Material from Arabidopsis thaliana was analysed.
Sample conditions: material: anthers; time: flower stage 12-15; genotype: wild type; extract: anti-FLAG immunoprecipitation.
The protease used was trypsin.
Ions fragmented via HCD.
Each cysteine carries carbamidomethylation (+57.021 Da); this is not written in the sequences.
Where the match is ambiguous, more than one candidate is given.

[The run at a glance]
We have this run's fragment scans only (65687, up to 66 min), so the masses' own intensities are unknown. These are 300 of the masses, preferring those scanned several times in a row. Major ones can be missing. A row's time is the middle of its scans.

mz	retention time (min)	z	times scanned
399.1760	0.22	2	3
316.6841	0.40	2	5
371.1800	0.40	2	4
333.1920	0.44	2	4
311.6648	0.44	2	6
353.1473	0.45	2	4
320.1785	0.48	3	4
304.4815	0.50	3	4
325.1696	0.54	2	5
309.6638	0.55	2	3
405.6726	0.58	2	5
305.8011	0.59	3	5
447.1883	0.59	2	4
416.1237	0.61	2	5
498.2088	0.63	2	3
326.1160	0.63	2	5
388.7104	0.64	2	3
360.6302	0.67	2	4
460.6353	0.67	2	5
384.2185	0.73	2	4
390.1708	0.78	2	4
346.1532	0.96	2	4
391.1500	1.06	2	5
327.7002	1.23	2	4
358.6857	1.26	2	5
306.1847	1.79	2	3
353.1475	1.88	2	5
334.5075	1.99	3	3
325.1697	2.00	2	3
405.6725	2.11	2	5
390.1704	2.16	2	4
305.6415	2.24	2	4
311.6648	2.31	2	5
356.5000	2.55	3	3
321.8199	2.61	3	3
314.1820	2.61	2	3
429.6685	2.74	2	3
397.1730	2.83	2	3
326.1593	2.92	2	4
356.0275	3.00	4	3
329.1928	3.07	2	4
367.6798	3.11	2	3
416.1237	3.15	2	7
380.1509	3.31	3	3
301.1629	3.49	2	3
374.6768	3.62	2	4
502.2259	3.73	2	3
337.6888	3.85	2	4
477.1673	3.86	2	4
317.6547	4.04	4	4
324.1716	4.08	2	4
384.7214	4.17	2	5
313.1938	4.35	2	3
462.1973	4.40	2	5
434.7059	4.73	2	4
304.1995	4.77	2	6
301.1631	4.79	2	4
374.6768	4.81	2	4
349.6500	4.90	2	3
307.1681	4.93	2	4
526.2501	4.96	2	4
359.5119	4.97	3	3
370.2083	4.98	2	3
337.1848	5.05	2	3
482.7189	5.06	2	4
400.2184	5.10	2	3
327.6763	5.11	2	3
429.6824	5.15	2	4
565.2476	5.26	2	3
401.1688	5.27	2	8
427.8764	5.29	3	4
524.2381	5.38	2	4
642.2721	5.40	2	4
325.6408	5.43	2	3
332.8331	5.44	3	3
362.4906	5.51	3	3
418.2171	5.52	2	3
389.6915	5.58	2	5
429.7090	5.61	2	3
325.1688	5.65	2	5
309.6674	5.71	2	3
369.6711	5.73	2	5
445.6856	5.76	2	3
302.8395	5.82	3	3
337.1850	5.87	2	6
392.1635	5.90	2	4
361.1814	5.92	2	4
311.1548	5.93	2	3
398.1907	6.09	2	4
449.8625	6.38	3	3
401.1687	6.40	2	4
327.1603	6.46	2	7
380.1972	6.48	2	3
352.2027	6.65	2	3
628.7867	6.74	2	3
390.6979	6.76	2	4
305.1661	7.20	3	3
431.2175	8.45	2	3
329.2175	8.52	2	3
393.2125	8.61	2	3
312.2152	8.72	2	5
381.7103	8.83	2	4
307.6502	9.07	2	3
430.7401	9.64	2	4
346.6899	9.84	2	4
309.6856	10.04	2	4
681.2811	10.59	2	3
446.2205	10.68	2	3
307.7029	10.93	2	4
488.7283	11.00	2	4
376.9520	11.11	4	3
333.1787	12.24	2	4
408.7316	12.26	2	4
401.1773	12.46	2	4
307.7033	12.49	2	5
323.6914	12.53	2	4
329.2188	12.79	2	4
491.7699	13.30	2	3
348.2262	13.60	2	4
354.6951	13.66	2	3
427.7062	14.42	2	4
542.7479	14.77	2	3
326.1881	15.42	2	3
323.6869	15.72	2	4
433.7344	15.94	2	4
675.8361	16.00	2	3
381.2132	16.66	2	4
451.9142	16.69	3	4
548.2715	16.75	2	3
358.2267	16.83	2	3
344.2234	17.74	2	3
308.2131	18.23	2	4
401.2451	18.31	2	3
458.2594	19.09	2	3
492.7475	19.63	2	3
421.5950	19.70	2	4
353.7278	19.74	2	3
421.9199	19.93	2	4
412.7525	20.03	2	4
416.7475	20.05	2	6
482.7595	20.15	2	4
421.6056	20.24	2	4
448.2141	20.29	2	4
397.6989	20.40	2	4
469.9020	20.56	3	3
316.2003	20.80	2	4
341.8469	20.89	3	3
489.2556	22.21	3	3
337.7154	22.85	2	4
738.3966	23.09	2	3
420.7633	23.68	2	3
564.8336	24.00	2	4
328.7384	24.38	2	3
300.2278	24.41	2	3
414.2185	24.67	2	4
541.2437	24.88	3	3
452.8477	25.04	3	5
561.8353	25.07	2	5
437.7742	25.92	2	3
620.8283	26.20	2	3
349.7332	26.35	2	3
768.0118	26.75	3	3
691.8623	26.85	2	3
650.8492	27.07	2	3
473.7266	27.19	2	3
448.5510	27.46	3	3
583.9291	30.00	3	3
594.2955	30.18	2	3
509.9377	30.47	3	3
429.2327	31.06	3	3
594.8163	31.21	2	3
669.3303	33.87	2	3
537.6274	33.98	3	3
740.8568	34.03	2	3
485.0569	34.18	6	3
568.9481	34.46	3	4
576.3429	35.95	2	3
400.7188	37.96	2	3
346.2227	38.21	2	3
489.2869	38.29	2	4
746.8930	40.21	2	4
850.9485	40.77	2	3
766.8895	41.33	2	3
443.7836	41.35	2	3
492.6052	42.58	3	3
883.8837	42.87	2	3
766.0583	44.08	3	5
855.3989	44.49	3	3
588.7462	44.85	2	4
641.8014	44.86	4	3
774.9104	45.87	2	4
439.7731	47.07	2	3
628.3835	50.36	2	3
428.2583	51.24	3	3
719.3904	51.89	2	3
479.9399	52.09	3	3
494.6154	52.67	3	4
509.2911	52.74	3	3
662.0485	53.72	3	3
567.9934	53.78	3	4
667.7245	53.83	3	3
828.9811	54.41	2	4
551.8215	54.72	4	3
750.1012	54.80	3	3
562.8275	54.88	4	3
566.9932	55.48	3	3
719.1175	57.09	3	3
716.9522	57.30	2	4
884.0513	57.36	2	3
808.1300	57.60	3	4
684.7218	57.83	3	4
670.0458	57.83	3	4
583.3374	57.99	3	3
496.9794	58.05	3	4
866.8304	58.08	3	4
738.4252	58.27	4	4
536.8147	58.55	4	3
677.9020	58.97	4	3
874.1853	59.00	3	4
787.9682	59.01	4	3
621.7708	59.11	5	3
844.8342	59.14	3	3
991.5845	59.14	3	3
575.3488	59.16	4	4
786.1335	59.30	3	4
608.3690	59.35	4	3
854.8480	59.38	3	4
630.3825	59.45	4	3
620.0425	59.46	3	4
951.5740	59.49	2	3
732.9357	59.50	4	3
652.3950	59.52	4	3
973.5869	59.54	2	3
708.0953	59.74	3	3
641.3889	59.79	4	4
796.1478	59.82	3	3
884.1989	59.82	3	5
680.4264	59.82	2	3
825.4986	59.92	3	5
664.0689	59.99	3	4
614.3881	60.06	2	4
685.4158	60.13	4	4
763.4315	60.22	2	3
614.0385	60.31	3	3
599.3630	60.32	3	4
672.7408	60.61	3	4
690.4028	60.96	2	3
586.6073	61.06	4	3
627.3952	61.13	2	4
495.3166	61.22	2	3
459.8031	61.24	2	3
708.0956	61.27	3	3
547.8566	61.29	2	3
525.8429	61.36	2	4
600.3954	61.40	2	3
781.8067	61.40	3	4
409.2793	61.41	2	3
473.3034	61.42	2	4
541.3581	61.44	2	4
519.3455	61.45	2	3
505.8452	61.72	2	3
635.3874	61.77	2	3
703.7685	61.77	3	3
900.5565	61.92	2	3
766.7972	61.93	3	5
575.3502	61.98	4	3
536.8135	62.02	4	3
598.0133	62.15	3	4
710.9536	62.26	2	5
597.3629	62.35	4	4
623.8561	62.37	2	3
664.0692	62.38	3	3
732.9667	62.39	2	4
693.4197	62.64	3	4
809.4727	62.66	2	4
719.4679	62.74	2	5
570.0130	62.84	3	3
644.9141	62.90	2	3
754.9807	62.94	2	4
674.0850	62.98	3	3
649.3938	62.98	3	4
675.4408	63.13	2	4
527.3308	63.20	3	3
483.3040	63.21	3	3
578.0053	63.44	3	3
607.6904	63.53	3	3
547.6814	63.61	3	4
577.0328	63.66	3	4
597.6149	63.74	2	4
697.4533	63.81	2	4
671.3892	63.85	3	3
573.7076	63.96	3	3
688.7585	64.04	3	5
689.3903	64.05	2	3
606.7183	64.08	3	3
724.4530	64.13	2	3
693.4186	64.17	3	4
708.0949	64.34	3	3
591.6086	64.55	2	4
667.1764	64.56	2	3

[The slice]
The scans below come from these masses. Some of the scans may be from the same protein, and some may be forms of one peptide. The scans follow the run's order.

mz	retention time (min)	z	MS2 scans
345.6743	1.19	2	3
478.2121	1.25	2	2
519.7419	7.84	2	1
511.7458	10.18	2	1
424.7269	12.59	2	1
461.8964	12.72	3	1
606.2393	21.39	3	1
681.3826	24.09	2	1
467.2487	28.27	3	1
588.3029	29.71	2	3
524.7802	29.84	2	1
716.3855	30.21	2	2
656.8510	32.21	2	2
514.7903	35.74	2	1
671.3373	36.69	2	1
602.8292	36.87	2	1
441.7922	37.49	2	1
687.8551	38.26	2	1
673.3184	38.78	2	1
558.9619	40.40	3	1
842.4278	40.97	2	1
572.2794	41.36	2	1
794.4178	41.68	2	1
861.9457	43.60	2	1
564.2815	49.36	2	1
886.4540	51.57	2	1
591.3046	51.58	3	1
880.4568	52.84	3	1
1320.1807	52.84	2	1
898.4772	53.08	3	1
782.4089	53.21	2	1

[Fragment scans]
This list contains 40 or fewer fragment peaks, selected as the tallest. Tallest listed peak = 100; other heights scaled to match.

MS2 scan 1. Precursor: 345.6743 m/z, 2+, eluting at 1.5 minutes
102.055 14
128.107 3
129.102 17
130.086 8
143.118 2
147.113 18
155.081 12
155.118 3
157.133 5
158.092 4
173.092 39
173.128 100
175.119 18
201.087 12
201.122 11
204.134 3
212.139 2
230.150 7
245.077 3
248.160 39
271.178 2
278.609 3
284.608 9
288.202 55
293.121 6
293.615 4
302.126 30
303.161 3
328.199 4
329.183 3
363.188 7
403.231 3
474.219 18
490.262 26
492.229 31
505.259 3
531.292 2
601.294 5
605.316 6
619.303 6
Explained peaks: none made
Candidate sequences: no confident match

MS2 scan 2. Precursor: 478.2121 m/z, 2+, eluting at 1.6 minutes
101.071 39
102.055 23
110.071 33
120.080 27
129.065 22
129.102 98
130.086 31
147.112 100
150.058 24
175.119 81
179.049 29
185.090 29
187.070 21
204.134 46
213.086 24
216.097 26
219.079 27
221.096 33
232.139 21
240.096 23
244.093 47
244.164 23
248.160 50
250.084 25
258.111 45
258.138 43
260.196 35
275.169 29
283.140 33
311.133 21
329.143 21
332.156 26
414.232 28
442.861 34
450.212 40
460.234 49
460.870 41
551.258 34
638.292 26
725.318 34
Explained peaks: 102.055 is a(1), 175.119 is y(1), 213.086 is b(2)-H2O, 311.133 is y(6)-NH3++, 450.212 is y(4), 551.258 is y(5), 638.292 is y(6), 725.318 is y(7)
Candidate sequences:
* ETSSTSGMR (prob. 99%)
From: Diphosphomevalonate decarboxylase MVD1, peroxisomal (MVD1, O23722) (or a close relative)

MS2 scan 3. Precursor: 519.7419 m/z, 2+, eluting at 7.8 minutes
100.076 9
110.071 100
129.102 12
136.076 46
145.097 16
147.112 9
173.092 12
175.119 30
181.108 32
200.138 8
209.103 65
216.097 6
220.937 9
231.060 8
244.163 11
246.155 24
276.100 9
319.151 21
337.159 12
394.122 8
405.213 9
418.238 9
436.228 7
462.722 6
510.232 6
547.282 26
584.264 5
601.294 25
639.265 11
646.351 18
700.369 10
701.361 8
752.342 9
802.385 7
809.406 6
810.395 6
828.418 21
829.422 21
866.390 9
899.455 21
Explained peaks: 129.102 is y(1)-H2O, 145.097 is a(2), 147.112 is y(1), 173.092 is b(2), 639.265 is y(5), 752.342 is y(6), 866.390 is y(7)
Candidate sequences:
* ATNLEM[+15.9949]ESK (prob. 90%)
From: ATP synthase subunit beta, chloroplastic (atpB, P19366)
Another precursor seems to contribute: HAQVPEEAR (2+), giving 175.119 is y(1), 209.103 is b(2), 246.155 is y(2), 337.159 is b(3), 436.228 is b(4), 601.294 is y(5), 828.418 is y(7), 899.455 is y(8)

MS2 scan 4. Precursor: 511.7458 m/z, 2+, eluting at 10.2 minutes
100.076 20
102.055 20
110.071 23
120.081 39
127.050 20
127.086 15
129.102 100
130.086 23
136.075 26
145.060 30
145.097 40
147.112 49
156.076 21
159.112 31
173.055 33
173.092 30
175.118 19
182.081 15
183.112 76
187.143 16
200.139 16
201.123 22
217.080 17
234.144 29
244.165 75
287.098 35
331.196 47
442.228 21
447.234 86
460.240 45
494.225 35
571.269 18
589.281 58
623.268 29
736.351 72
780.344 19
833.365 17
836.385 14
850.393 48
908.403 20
Compared with scan 3, the neutral mass is about 15.99 Da lighter. Shared peaks include that scan's b(2) and y(1). Shifted by that mass: that scan's y(5) to 623.268, y(6) to 736.351, y(7) to 850.393.
Explained peaks: 102.055 is imm(E), 129.102 is y(1)-H2O, 130.086 is y(1)-NH3, 145.097 is a(2), 147.112 is y(1), 173.092 is b(2), 234.144 is y(2), 494.225 is y(4), 623.268 is y(5), 736.351 is y(6), 833.365 is y(7)-NH3, 850.393 is y(7)
Candidate sequences:
* ATNLEMESK (prob. 99%)
From: ATP synthase subunit beta, chloroplastic (atpB, P19366)

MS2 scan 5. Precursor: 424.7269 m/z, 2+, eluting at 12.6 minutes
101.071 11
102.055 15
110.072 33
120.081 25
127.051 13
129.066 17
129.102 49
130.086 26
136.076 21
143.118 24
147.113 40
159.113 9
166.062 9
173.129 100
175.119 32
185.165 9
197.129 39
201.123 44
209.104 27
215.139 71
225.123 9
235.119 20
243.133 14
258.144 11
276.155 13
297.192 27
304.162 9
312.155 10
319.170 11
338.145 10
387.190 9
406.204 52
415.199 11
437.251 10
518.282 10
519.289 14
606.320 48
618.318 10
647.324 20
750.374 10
Explained peaks: 102.055 is a(1), 175.119 is y(1), 215.139 is a(2), 225.123 is b(2)-H2O, 243.133 is b(2), 258.144 is internal-LSG, 312.155 is b(3)-H2O, 319.170 is y(3), 406.204 is y(4), 519.289 is y(5), 606.320 is y(6)
Candidate sequences:
* EISLSGSR (prob. 90%)
From: Diphosphomevalonate decarboxylase MVD1, peroxisomal (MVD1, O23722) (or a close relative)

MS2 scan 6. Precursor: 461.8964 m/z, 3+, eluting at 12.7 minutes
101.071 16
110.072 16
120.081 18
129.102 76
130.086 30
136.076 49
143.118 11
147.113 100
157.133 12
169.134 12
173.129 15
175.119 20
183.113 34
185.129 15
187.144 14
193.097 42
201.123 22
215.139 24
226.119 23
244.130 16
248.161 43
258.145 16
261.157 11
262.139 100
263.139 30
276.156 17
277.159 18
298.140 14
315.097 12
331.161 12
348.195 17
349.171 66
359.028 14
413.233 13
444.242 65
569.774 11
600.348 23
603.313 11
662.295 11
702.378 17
Explained peaks: 101.071 is imm(Q), 110.072 is imm(H), 129.102 is y(1)-H2O, 130.086 is y(1)-NH3, 147.113 is y(1), 201.123 is a(2), 258.145 is y(2)-H2O, 276.156 is y(2), 569.774 is y(10)-NH3++, 662.295 is b(6)-H2O
Candidate sequences:
* EVQGHEVDLTEK (prob. 60%)
From: hypothetical protein (AT9943_LOCUS4640, A0A7G2E431), if the peptide is right

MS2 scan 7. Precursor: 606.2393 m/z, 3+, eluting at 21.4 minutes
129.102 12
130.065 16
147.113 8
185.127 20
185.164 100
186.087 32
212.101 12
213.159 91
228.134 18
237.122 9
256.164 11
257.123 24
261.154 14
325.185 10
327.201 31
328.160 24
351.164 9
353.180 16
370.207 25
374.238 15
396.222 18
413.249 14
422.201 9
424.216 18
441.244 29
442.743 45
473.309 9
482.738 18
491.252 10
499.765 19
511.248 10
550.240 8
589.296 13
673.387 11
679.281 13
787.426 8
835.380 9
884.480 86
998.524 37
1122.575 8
Explained peaks: 550.240 is y(4), 679.281 is y(5), 835.380 is y(7)
Candidate sequences:
* TDCCTGWTGVECTNR (prob. 60%)
From: Leucine-rich repeat protein FLOR 1 (FLR1, Q9LH52), if the peptide is right

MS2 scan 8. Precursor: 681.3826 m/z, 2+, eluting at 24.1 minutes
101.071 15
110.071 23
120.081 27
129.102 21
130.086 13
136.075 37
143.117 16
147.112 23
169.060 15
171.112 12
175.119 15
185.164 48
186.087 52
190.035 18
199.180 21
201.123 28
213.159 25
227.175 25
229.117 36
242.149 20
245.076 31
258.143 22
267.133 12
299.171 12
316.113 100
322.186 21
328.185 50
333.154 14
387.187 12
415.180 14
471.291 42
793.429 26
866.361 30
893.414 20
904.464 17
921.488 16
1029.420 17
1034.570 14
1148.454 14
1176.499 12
Explained peaks: 101.071 is imm(Q), 110.071 is imm(H), 129.102 is y(1)-H2O, 130.086 is y(1)-NH3, 147.112 is y(1), 201.123 is a(2), 229.117 is b(2), 328.185 is b(3), 471.291 is y(4), 793.429 is y(7), 904.464 is y(8)-NH3, 921.488 is y(8), 1034.570 is y(9)
Candidate sequences:
* LDVLQANHPNLK (prob. 99%)
From: NADH-cytochrome b5 reductase-like protein (CBR2, P83291)

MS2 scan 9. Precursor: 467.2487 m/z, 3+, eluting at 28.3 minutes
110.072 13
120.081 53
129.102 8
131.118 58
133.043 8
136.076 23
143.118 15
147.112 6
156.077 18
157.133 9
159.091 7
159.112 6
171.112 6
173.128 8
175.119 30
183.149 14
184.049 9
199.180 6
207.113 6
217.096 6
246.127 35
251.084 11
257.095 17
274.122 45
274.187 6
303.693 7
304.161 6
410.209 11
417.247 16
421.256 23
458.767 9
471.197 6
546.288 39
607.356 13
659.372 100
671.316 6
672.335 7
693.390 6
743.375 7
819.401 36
Explained peaks: 110.072 is imm(H), 120.081 is imm(F), 175.119 is y(1), 274.187 is y(2), 421.256 is y(3), 607.356 is y(5)
Candidate sequences:
* GETHPTVASVFVR (prob. 90%)
From: Protein KINESIN LIGHT CHAIN-RELATED 1 (KLCR1, O81629)

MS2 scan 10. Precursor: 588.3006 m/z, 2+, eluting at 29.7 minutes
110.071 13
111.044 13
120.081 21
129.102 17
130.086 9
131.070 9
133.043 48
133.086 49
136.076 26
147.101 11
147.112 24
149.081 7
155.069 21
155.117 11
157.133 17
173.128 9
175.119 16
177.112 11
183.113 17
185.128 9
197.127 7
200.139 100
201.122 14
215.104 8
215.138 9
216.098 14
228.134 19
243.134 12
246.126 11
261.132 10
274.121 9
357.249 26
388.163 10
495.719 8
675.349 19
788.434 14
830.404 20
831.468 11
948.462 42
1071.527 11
Explained peaks: 129.102 is y(1)-H2O, 130.086 is y(1)-NH3, 133.043 is imm(C(cam)), 147.112 is y(1), 200.139 is a(2), 228.134 is b(2), 357.249 is y(3), 388.163 is b(3), 675.349 is y(6), 788.434 is y(7), 948.462 is y(8)
Candidate sequences:
* NICLCGTPLK (prob. 99%)
From: Leucine-rich repeat protein FLOR 1 (FLR1, Q9LH52)

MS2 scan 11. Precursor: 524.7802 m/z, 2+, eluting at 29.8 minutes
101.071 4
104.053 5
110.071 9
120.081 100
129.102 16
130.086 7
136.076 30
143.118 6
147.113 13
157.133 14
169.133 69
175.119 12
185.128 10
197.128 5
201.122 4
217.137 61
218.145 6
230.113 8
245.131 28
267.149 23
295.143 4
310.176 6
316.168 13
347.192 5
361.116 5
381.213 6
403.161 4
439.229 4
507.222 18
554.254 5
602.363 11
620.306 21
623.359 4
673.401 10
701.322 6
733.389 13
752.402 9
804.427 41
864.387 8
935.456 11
Explained peaks: 104.053 is imm(M), 129.102 is y(1)-H2O, 130.086 is y(1)-NH3, 147.113 is y(1), 201.122 is y(2)-NH3, 217.137 is a(2), 245.131 is b(2), 316.168 is b(3), 347.192 is y(3), 361.116 is internal-CEA, 403.161 is internal-ICE, 507.222 is y(4), 620.306 is y(5), 733.389 is y(6), 804.427 is y(7)
Candidate sequences:
* LMAIICEAK (prob. 99%)
From: Protein KINESIN LIGHT CHAIN-RELATED 1 (KLCR1, O81629)

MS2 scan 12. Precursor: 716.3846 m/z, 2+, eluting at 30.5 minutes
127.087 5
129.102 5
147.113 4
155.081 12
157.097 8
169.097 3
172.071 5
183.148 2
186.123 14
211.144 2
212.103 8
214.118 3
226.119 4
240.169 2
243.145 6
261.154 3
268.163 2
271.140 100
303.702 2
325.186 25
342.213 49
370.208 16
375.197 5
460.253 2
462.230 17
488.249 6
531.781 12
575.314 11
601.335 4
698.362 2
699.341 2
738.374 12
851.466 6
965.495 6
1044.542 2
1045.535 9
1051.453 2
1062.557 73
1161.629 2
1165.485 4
Explained peaks: 129.102 is a(2), 147.113 is y(1), 157.097 is b(2), 172.071 is internal-GN, 186.123 is internal-NV-CO, 212.103 is internal-PN, 214.118 is internal-NV, 243.145 is a(3), 261.154 is y(2), 271.140 is b(3), 325.186 is internal-PNL, 342.213 is a(4), 370.208 is b(4), 375.197 is y(3), 462.230 is y(4), 488.249 is internal-PNLY, 531.781 is y(9)++, 575.314 is y(5), 601.335 is internal-PNLYL, 738.374 is y(6), 851.466 is y(7), 965.495 is y(8), 1044.542 is y(9)-H2O, 1045.535 is y(9)-NH3, 1062.557 is y(9), 1161.629 is y(10)
Candidate sequences:
* VGNVPNLYLSNNK (prob. 99%)
From: Leucine-rich repeat protein FLOR 1 (FLR1, Q9LH52)

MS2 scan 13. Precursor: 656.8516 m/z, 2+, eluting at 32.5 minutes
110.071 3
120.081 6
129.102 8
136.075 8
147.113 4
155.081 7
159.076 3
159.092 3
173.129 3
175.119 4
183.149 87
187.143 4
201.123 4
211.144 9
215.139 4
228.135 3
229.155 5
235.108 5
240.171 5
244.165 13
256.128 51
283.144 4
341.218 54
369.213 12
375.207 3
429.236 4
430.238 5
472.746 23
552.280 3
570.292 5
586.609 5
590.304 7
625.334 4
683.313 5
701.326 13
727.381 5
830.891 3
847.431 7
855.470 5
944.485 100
Explained peaks: 129.102 is y(1)-H2O, 147.113 is y(1), 155.081 is internal-GP, 159.076 is b(2), 173.129 is internal-SL-CO, 183.149 is internal-PI-CO, 201.123 is internal-SL, 211.144 is internal-PI, 228.135 is a(3), 244.165 is y(2), 256.128 is b(3), 341.218 is a(4), 369.213 is b(4), 375.207 is y(3), 472.746 is y(9)++, 847.431 is y(8), 944.485 is y(9)
Candidate sequences:
* TGPIPGSLSQMPK (prob. 99%)
From: Leucine-rich repeat protein FLOR 1 (FLR1, Q9LH52)

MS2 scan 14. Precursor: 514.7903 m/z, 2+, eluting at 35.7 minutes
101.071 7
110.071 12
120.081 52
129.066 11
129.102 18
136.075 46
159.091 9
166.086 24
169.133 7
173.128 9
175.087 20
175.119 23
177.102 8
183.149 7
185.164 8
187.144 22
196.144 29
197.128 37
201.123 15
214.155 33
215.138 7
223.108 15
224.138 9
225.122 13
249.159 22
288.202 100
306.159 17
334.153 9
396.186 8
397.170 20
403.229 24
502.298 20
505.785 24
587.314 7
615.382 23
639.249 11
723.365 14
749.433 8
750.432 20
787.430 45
Explained peaks: 101.071 is a(1), 175.119 is y(1), 214.155 is a(2), 224.138 is b(2)-H2O, 225.122 is b(2)-NH3, 288.202 is y(2), 396.186 is b(4)-H2O, 397.170 is b(4)-NH3, 403.229 is y(3), 502.298 is y(4), 505.785 is prec-H2O++, 615.382 is y(5), 723.365 is b(7)-H2O, 787.430 is y(7)
Candidate sequences:
* QIGDLVDLR (prob. 99%)
From: Leucine-rich repeat protein FLOR 1 (FLR1, Q9LH52)

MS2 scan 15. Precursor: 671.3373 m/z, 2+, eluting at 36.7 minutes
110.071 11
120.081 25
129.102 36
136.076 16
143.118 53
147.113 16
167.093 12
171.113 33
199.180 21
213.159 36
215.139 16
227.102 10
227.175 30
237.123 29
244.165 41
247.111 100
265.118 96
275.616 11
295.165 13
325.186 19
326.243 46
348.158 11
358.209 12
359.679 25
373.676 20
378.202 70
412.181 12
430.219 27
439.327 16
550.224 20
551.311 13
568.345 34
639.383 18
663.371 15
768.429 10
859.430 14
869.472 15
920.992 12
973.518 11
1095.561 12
Explained peaks: 110.071 is imm(H), 247.111 is y(2), 348.158 is y(3), 1095.561 is b(12)
Candidate sequences:
* HIGMIAGGSGITPM (prob. 40%)
From: NADH-cytochrome b5 reductase-like protein (CBR2, P83291), if the peptide is right

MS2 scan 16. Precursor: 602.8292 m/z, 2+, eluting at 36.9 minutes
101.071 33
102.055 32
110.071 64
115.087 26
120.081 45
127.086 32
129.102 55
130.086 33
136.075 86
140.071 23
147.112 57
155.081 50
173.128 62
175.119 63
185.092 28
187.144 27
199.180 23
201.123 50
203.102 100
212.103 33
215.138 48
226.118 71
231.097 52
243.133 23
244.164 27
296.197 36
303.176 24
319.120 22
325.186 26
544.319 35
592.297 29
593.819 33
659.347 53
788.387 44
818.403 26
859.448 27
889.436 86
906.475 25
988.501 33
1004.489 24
Explained peaks: 101.071 is a(1), 136.075 is imm(Y), 175.119 is y(1), 593.819 is prec-H2O++, 889.436 is y(8)-NH3, 906.475 is y(8)
Candidate sequences:
* QGLGGLNNYLR (prob. 60%)
* KAAAAATSSVEAK (prob. 10%)
From: hypothetical protein (AT9943_LOCUS4640, A0A7G2E431), if the peptide is right

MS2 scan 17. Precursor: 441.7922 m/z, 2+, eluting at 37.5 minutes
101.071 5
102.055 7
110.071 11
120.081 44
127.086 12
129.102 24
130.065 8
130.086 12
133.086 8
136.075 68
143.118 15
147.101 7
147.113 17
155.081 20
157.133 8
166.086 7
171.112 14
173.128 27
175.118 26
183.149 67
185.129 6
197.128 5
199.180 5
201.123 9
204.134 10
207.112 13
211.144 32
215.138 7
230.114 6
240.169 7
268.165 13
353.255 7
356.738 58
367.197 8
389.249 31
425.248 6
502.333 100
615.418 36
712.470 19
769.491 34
Explained peaks: 127.086 is internal-GP-CO, 143.118 is a(2), 155.081 is internal-GP, 171.112 is b(2), 175.118 is y(1), 183.149 is internal-PI-CO, 197.128 is internal-IT-H2O, 211.144 is internal-PI, 215.138 is internal-IT, 240.169 is a(3), 268.165 is b(3), 356.738 is y(6)++, 389.249 is y(3), 502.333 is y(4), 615.418 is y(5), 712.470 is y(6), 769.491 is y(7)
Candidate sequences:
* LGPIITLR (prob. 99%)
From: hypothetical protein (AT9943_LOCUS4640, A0A7G2E431)

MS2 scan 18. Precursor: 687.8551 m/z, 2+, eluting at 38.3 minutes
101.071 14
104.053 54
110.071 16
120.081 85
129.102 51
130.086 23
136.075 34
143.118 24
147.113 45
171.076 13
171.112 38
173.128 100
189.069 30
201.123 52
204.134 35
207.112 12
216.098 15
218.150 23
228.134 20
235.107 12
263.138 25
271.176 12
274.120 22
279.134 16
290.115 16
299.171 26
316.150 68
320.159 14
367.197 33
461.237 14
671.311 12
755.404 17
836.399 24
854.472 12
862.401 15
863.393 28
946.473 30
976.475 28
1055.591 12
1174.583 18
Explained peaks: 101.071 is imm(Q), 110.071 is imm(H), 129.102 is y(1)-H2O, 130.086 is y(1)-NH3, 136.075 is imm(Y), 147.113 is y(1), 173.128 is a(2), 201.123 is b(2), 204.134 is y(2), 316.150 is b(3), 367.197 is y(3), 946.473 is y(8), 1174.583 is y(10)
Candidate sequences:
* SLDLSQNHIYGK (prob. 99%)
From: Leucine-rich repeat protein FLOR 1 (FLR1, Q9LH52)

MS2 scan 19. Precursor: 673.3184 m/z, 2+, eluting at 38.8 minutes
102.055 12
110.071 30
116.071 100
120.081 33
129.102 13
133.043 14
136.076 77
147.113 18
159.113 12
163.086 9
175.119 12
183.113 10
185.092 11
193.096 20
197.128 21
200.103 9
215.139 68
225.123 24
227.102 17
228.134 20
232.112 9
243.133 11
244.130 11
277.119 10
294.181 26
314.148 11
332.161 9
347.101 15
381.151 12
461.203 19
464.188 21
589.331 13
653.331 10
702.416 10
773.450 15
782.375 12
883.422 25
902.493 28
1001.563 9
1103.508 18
Explained peaks: 102.055 is a(1), 120.081 is imm(F), 129.102 is y(1)-H2O, 136.076 is imm(Y), 147.113 is y(1), 215.139 is a(2), 225.123 is b(2)-H2O, 243.133 is b(2), 294.181 is y(2), 653.331 is y(5), 782.375 is y(6), 883.422 is y(7), 1103.508 is y(9)
Candidate sequences:
* ELGYTEEMVFK (prob. 99%)
From: NADH-cytochrome b5 reductase-like protein (CBR2, P83291)

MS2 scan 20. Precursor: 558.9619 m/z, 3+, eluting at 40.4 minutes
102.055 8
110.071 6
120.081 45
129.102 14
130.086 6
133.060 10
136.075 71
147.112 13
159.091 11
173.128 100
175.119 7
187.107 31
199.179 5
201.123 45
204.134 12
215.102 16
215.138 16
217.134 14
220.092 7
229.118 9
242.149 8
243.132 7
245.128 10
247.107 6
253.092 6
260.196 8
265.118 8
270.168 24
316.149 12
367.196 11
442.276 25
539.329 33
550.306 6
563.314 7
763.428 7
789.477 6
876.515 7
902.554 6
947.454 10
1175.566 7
Compared with scan 18, the neutral mass is about 300.17 Da heavier. The peaks in common include scan 18's b(2), y(1), y(2) and y(3).
Explained peaks: 110.071 is imm(H), 129.102 is y(1)-H2O, 130.086 is y(1)-NH3, 136.075 is imm(Y), 147.112 is y(1), 173.128 is a(2), 187.107 is y(2)-NH3, 201.123 is b(2), 204.134 is y(2), 229.118 is internal-LD, 253.092 is internal-N[+0.9840]H, 316.149 is internal-SLD, 367.196 is y(3), 947.454 is y(8), 1175.566 is y(10)
Candidate sequences:
* SIVSLDLSQN[+0.9840]HIYGK (prob. 75%)
* SIVSLDLSQ[+0.9840]NHIYGK (prob. 10%)
From: Leucine-rich repeat protein FLOR 1 (FLR1, Q9LH52)

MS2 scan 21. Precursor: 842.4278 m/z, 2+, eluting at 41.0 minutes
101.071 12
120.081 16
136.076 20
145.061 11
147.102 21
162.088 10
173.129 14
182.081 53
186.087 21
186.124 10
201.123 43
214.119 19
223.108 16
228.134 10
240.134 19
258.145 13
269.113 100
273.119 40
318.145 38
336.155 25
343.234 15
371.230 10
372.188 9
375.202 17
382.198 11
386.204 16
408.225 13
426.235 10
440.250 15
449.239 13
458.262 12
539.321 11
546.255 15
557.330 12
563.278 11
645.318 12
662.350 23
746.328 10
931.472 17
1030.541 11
Explained peaks: 101.071 is imm(Q), 136.076 is imm(Y), 145.061 is internal-SG, 173.129 is a(2), 182.081 is y(1), 186.087 is internal-GQ, 201.123 is b(2), 240.134 is b(3)-H2O, 258.145 is b(3), 269.113 is y(2), 273.119 is internal-SGQ, 343.234 is a(4), 371.230 is b(4), 372.188 is internal-VSGQ, 382.198 is y(3), 386.204 is internal-SGQI, 440.250 is b(5)-H2O, 458.262 is b(5), 539.321 is b(6)-H2O, 557.330 is b(6), 931.472 is b(10), 1030.541 is b(11)
Candidate sequences:
* VTGLSVTSGEVSGQISY (prob. 99%)
From: Leucine-rich repeat protein FLOR 1 (FLR1, Q9LH52)

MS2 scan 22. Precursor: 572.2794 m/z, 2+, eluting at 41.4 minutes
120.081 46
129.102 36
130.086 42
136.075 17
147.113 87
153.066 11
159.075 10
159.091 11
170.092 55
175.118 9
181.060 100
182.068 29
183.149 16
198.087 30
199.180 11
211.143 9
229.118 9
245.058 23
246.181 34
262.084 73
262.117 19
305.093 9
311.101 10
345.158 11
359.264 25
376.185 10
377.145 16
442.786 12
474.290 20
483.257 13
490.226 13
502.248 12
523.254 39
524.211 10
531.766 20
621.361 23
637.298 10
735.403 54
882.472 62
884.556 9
Explained peaks: 120.081 is imm(F), 129.102 is y(1)-H2O, 130.086 is y(1)-NH3, 147.113 is y(1), 198.087 is b(2)-CH4SO, 229.118 is internal-DL, 245.058 is b(2)-NH3, 246.181 is y(2), 262.084 is b(2), 262.117 is internal-FN, 345.158 is b(3)-CH4SO, 359.264 is y(3), 376.185 is internal-FDL, 377.145 is internal-NFD, 474.290 is y(4), 490.226 is internal-NFDL, 524.211 is internal-FNFD, 621.361 is y(5), 735.403 is y(6), 882.472 is y(7)
Candidate sequences:
* NM[+15.9949]FNFDLVK (prob. 99%)
From: Leucine-rich repeat protein FLOR 1 (FLR1, Q9LH52)

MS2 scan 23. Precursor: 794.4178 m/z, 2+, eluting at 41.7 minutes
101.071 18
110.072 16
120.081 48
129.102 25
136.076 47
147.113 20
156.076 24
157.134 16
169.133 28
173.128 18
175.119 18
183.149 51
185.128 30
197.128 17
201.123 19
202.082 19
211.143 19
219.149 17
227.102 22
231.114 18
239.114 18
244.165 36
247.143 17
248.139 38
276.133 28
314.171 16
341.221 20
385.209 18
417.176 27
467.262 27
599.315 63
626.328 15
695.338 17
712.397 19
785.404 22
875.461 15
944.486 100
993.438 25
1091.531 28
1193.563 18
Against scan 13, this peptide measures about 275.13 Da heavier. The peaks in common include scan 13's y(1), y(2) and y(9).
Explained peaks: 101.071 is a(1), 120.081 is imm(F), 129.102 is y(1)-H2O, 147.113 is y(1), 244.165 is y(2), 248.139 is a(2), 276.133 is b(2), 417.176 is b(4)-NH3, 626.328 is b(6)-H2O, 785.404 is prec-H2O++, 944.486 is y(9)
Candidate sequences:
* QFTGPIPGSLSQMPK (prob. 65%)
From: Leucine-rich repeat protein FLOR 1 (FLR1, Q9LH52), if the peptide is right

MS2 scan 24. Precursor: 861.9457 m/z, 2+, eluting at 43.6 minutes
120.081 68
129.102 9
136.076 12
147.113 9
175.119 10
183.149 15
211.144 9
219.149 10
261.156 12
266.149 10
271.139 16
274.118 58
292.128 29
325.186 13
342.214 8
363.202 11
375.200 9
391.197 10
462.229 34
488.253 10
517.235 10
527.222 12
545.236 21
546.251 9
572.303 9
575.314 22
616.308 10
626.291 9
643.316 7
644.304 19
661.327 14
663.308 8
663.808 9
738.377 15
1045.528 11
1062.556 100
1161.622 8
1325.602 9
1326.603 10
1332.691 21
Compared with scan 12, this peptide measures about 291.12 Da heavier. The peaks in common include that scan's y(1), y(2), y(3), y(4), y(5), y(6), y(9) and y(10). Moved by the same mass: scan 12's b(4) to 661.327 (b(7) here).
Explained peaks: 120.081 is imm(F), 129.102 is y(1)-H2O, 136.076 is imm(Y), 147.113 is y(1), 261.156 is y(2), 271.139 is internal-VGN, 274.118 is b(3)-H2O, 292.128 is b(3), 325.186 is internal-PNL, 363.202 is a(4), 375.200 is y(3), 391.197 is b(4), 462.229 is y(4), 488.253 is internal-PNLY, 545.236 is b(6)-NH3, 575.314 is y(5), 643.316 is b(7)-H2O, 644.304 is b(7)-NH3, 661.327 is b(7), 738.377 is y(6), 1045.528 is y(9)-NH3, 1062.556 is y(9), 1161.622 is y(10), 1332.691 is y(12)
Candidate sequences:
* GSFVGNVPNLYLSNNK (prob. 99%)
From: Leucine-rich repeat protein FLOR 1 (FLR1, Q9LH52)

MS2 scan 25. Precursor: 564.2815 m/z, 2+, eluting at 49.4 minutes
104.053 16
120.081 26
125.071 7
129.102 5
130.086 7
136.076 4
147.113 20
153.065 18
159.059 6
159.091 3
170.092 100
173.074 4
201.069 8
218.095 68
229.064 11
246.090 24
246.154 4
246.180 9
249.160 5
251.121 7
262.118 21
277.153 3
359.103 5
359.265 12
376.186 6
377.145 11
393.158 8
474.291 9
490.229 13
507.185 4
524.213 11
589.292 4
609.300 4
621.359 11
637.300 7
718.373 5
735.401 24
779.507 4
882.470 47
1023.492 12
Compared with scan 22, the neutral mass is about 16.00 Da lighter. Recurring here: scan 22's y(1), y(2), y(3), y(4), y(5), y(6) and y(7). Moved by the same mass: scan 22's b(2) to 246.090.
Explained peaks: 104.053 is imm(M), 120.081 is imm(F), 129.102 is y(1)-H2O, 130.086 is y(1)-NH3, 147.113 is y(1), 218.095 is a(2), 229.064 is b(2)-NH3, 246.090 is b(2), 246.180 is y(2), 262.118 is internal-FN, 359.265 is y(3), 376.186 is internal-FDL, 377.145 is internal-NFD, 393.158 is b(3), 474.291 is y(4), 490.229 is internal-NFDL, 524.213 is internal-FNFD, 621.359 is y(5), 718.373 is y(6)-NH3, 735.401 is y(6), 882.470 is y(7)
Candidate sequences:
* NMFNFDLVK (prob. 99%)
From: Leucine-rich repeat protein FLOR 1 (FLR1, Q9LH52)

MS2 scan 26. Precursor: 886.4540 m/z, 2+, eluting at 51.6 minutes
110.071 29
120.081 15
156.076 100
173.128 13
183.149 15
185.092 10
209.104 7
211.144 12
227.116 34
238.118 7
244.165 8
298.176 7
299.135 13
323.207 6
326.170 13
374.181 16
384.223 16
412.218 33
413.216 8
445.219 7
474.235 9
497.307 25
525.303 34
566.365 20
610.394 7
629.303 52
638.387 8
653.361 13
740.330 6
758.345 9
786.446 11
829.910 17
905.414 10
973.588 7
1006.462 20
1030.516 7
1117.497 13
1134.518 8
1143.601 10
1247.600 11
Explained peaks: 110.071 is imm(H), 120.081 is imm(F), 156.076 is y(1), 183.149 is a(2), 185.092 is internal-PS, 209.104 is y(2)-H2O, 211.144 is b(2), 227.116 is y(2), 298.176 is b(3), 299.135 is internal-PSGG, 374.181 is y(3), 384.223 is a(5), 412.218 is b(5), 445.219 is y(4), 474.235 is internal-PSAFA, 497.307 is a(6), 525.303 is b(6), 610.394 is a(7), 629.303 is y(6), 638.387 is b(7), 740.330 is y(7)-H2O, 758.345 is y(7), 829.910 is y(16)++, 905.414 is y(8), 1006.462 is y(9), 1117.497 is y(10)-NH3, 1134.518 is y(10), 1143.601 is b(11), 1247.600 is y(11)
Candidate sequences:
* IPSGGLLQTFEPSAFAH (prob. 99%)
From: Leucine-rich repeat protein FLOR 1 (FLR1, Q9LH52)

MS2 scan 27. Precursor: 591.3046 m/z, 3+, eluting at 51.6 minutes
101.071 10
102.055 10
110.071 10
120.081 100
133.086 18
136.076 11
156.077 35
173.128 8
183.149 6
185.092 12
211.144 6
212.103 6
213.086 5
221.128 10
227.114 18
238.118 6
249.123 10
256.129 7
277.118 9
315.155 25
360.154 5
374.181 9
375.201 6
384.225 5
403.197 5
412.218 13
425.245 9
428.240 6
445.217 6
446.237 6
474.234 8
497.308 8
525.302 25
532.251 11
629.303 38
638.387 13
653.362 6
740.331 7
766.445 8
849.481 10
The same neutral mass as scan 26, at another charge and at about the same time. Shared peaks include that scan's b(5), b(6), b(7), y(1), y(2), y(3), y(4) and y(6).
Explained peaks: 101.071 is imm(Q), 102.055 is imm(E), 110.071 is imm(H), 120.081 is imm(F), 156.077 is y(1), 183.149 is a(2), 185.092 is internal-PS, 211.144 is b(2), 221.128 is internal-TF-CO, 227.114 is y(2), 238.118 is internal-PSA-H2O, 249.123 is internal-TF, 256.129 is internal-PSA, 277.118 is internal-FE, 315.155 is y(6)++, 374.181 is y(3), 384.225 is a(5), 403.197 is internal-PSAF, 412.218 is b(5), 445.217 is y(4), 474.234 is internal-PSAFA, 497.308 is a(6), 525.302 is b(6), 532.251 is y(5), 629.303 is y(6), 638.387 is b(7), 740.331 is y(7)-H2O, 766.445 is b(8), 849.481 is b(9)-H2O
Candidate sequences:
* IPSGGLLQTFEPSAFAH (prob. 99%)
From: Leucine-rich repeat protein FLOR 1 (FLR1, Q9LH52)

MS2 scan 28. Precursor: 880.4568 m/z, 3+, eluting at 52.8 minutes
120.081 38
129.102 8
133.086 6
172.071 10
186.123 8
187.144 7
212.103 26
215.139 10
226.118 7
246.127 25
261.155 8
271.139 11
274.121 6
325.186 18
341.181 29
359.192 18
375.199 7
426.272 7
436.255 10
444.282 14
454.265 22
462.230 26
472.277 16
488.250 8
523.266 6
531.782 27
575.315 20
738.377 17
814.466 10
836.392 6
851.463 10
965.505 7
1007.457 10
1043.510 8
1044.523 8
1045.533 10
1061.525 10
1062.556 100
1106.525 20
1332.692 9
Compared with scan 24, this peptide measures about 916.47 Da heavier. Recurring here: scan 24's y(2), y(3), y(4), y(5), y(6), y(9) and y(12).
Explained peaks: 120.081 is imm(F), 129.102 is y(1)-H2O, 172.071 is internal-GN, 187.144 is a(2), 212.103 is internal-PN, 215.139 is b(2), 261.155 is y(2), 271.139 is internal-VGN, 325.186 is internal-IPN, 341.181 is b(4)-H2O, 359.192 is b(4), 375.199 is y(3), 444.282 is a(5), 454.265 is b(5)-H2O, 462.230 is y(4), 472.277 is b(5), 488.250 is internal-PNLY, 523.266 is y(9)-NH3++, 531.782 is y(9)++, 575.315 is y(5), 738.377 is y(6), 851.463 is y(7), 965.505 is y(8), 1043.510 is b(11)-H2O, 1045.533 is y(9)-NH3, 1061.525 is b(11), 1062.556 is y(9), 1332.692 is y(12)
Candidate sequences:
* LTGSIPNSFGSFVGNVPNLYLSNNK (prob. 99%)
From: Leucine-rich repeat protein FLOR 1 (FLR1, Q9LH52)

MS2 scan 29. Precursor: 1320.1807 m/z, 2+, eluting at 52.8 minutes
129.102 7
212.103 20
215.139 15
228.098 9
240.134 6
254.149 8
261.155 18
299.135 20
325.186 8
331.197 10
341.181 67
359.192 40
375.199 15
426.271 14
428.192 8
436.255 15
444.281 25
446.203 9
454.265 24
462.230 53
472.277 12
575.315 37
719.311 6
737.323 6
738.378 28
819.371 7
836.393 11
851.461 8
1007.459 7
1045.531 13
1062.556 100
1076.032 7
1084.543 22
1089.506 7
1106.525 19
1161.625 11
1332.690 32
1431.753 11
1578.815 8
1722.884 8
Same neutral mass as scan 28, in a different charge state and at about the same time. The peaks in common include that scan's y(2), y(3), y(4), y(5), y(6), y(7), y(9) and y(12).
Explained peaks: 129.102 is y(1)-H2O, 212.103 is internal-PN, 215.139 is b(2), 254.149 is b(3)-H2O, 261.155 is y(2), 299.135 is internal-PNS, 325.186 is internal-IPN, 331.197 is a(4), 341.181 is b(4)-H2O, 359.192 is b(4), 375.199 is y(3), 444.281 is a(5), 446.203 is internal-PNSF, 454.265 is b(5)-H2O, 462.230 is y(4), 472.277 is b(5), 575.315 is y(5), 738.378 is y(6), 851.461 is y(7), 1045.531 is y(9)-NH3, 1062.556 is y(9), 1076.032 is y(20)-NH3++, 1084.543 is y(20)++, 1161.625 is y(10), 1332.690 is y(12), 1431.753 is y(13), 1578.815 is y(14), 1722.884 is y(16)
Candidate sequences:
* LTGSIPNSFGSFVGNVPNLYLSNNK (prob. 99%)
From: Leucine-rich repeat protein FLOR 1 (FLR1, Q9LH52)

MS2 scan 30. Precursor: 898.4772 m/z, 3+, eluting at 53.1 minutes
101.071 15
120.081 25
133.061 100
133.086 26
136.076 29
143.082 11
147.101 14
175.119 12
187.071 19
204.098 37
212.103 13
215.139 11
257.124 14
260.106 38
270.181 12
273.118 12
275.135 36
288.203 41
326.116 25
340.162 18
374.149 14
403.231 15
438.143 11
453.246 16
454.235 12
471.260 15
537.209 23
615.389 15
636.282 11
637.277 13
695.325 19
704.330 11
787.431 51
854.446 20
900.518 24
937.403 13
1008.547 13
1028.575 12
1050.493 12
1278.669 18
Against scan 14, this peptide measures about 1664.84 Da heavier. The peaks in common include that scan's y(1), y(2), y(3), y(5) and y(7).
Explained peaks: 101.071 is imm(Q), 136.076 is imm(Y), 175.119 is y(1), 273.118 is internal-SGQ, 288.203 is y(2), 403.231 is y(3), 615.389 is y(5), 787.431 is y(7), 900.518 is y(8), 1028.575 is y(9), 1278.669 is y(11)
Candidate sequences:
* VTGLSVTSGEVSGQISYQIGDLVDLR (prob. 90%)
From: Leucine-rich repeat protein FLOR 1 (FLR1, Q9LH52)

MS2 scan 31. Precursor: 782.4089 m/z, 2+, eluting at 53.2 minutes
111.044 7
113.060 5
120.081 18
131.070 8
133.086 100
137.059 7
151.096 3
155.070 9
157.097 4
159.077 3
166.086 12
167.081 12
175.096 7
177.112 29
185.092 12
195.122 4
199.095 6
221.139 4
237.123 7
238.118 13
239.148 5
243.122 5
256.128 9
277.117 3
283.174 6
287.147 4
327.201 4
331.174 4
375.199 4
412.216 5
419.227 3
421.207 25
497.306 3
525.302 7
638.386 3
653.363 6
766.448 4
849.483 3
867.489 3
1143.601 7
Compared with scan 27, this peptide measures about 208.09 Da lighter. Recurring here: that scan's b(5), b(6), b(7) and b(8). Shifted by that mass: scan 27's y(4) to 237.123 (y(2) here), y(6) to 421.207 (y(4) here).
Explained peaks: 120.081 is imm(F), 166.086 is y(1), 237.123 is y(2), 238.118 is internal-PSA-H2O, 256.128 is internal-PSA, 412.216 is b(5), 421.207 is y(4), 497.306 is a(6), 525.302 is b(6), 638.386 is b(7), 766.448 is b(8), 849.483 is b(9)-H2O, 867.489 is b(9), 1143.601 is b(11)
Candidate sequences:
* IPSGGLLQTFEPSAF (prob. 99%)
From: Leucine-rich repeat protein FLOR 1 (FLR1, Q9LH52)

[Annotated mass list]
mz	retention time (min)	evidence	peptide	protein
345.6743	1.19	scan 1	unknown	-
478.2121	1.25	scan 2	ETSSTSGMR	MVD1 (or a close relative)
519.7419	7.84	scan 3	ATNLEM[+15.9949]ESK	atpB
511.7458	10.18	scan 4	ATNLEMESK	atpB
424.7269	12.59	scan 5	EISLSGSR	MVD1 (or a close relative)
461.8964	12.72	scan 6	EVQGHEVDLTEK (uncertain)	hypothetical protein (A0A7G2E431), if the peptide is right
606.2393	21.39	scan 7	TDCCTGWTGVECTNR (uncertain)	FLR1, if the peptide is right
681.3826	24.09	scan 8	LDVLQANHPNLK	CBR2
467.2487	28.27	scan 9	GETHPTVASVFVR	KLCR1
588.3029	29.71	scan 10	NICLCGTPLK	FLR1
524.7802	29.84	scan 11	LMAIICEAK	KLCR1
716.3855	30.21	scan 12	VGNVPNLYLSNNK	FLR1
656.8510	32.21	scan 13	TGPIPGSLSQMPK	FLR1
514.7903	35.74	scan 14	QIGDLVDLR	FLR1
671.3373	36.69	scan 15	HIGMIAGGSGITPM (only a guess)	CBR2, if the peptide is right
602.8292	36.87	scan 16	QGLGGLNNYLR (uncertain)	hypothetical protein (A0A7G2E431), if the peptide is right
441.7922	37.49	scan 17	LGPIITLR	hypothetical protein (A0A7G2E431)
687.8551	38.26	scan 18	SLDLSQNHIYGK	FLR1
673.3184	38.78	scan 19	ELGYTEEMVFK	CBR2
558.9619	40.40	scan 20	SIVSLDLSQN[+0.9840]HIYGK (site uncertain)	FLR1
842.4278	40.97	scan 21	VTGLSVTSGEVSGQISY	FLR1
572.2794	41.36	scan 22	NM[+15.9949]FNFDLVK	FLR1
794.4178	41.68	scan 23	QFTGPIPGSLSQMPK (uncertain)	FLR1, if the peptide is right
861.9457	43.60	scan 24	GSFVGNVPNLYLSNNK	FLR1
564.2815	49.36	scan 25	NMFNFDLVK	FLR1
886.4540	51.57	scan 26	IPSGGLLQTFEPSAFAH	FLR1
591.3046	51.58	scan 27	IPSGGLLQTFEPSAFAH	FLR1
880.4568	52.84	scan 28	LTGSIPNSFGSFVGNVPNLYLSNNK	FLR1
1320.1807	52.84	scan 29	LTGSIPNSFGSFVGNVPNLYLSNNK	FLR1
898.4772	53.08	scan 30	VTGLSVTSGEVSGQISYQIGDLVDLR	FLR1
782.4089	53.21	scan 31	IPSGGLLQTFEPSAF	FLR1

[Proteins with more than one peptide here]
- Scans 2 and 5: 2 peptides of Diphosphomevalonate decarboxylase MVD1, peroxisomal (MVD1, O23722). These scans cover residues 71-78 and 213-221 of its 412 residues. Each could also come from a close relative.
- Scans 8 and 19: 2 peptides of NADH-cytochrome b5 reductase-like protein (CBR2, P83291). These scans cover residues 238-249 and 317-327 of its 328 residues. Scan 15 may belong here too.
- Scans 9 and 11: 2 peptides of Protein KINESIN LIGHT CHAIN-RELATED 1 (KLCR1, O81629). These scans cover residues 272-280 and 342-354 of its 609 residues.
- Scans 10, 12, 13, 14, 18, 20, 21, 22, 24, 25, 26, 27, 28, 29, 30 and 31: 13 peptides of Leucine-rich repeat protein FLOR 1 (FLR1, Q9LH52). These scans cover residues 68-93, 152-164, 175-199, 245-253, 259-273 and 297-323 of its 325 residues. Scans 7 and 23 may belong here too.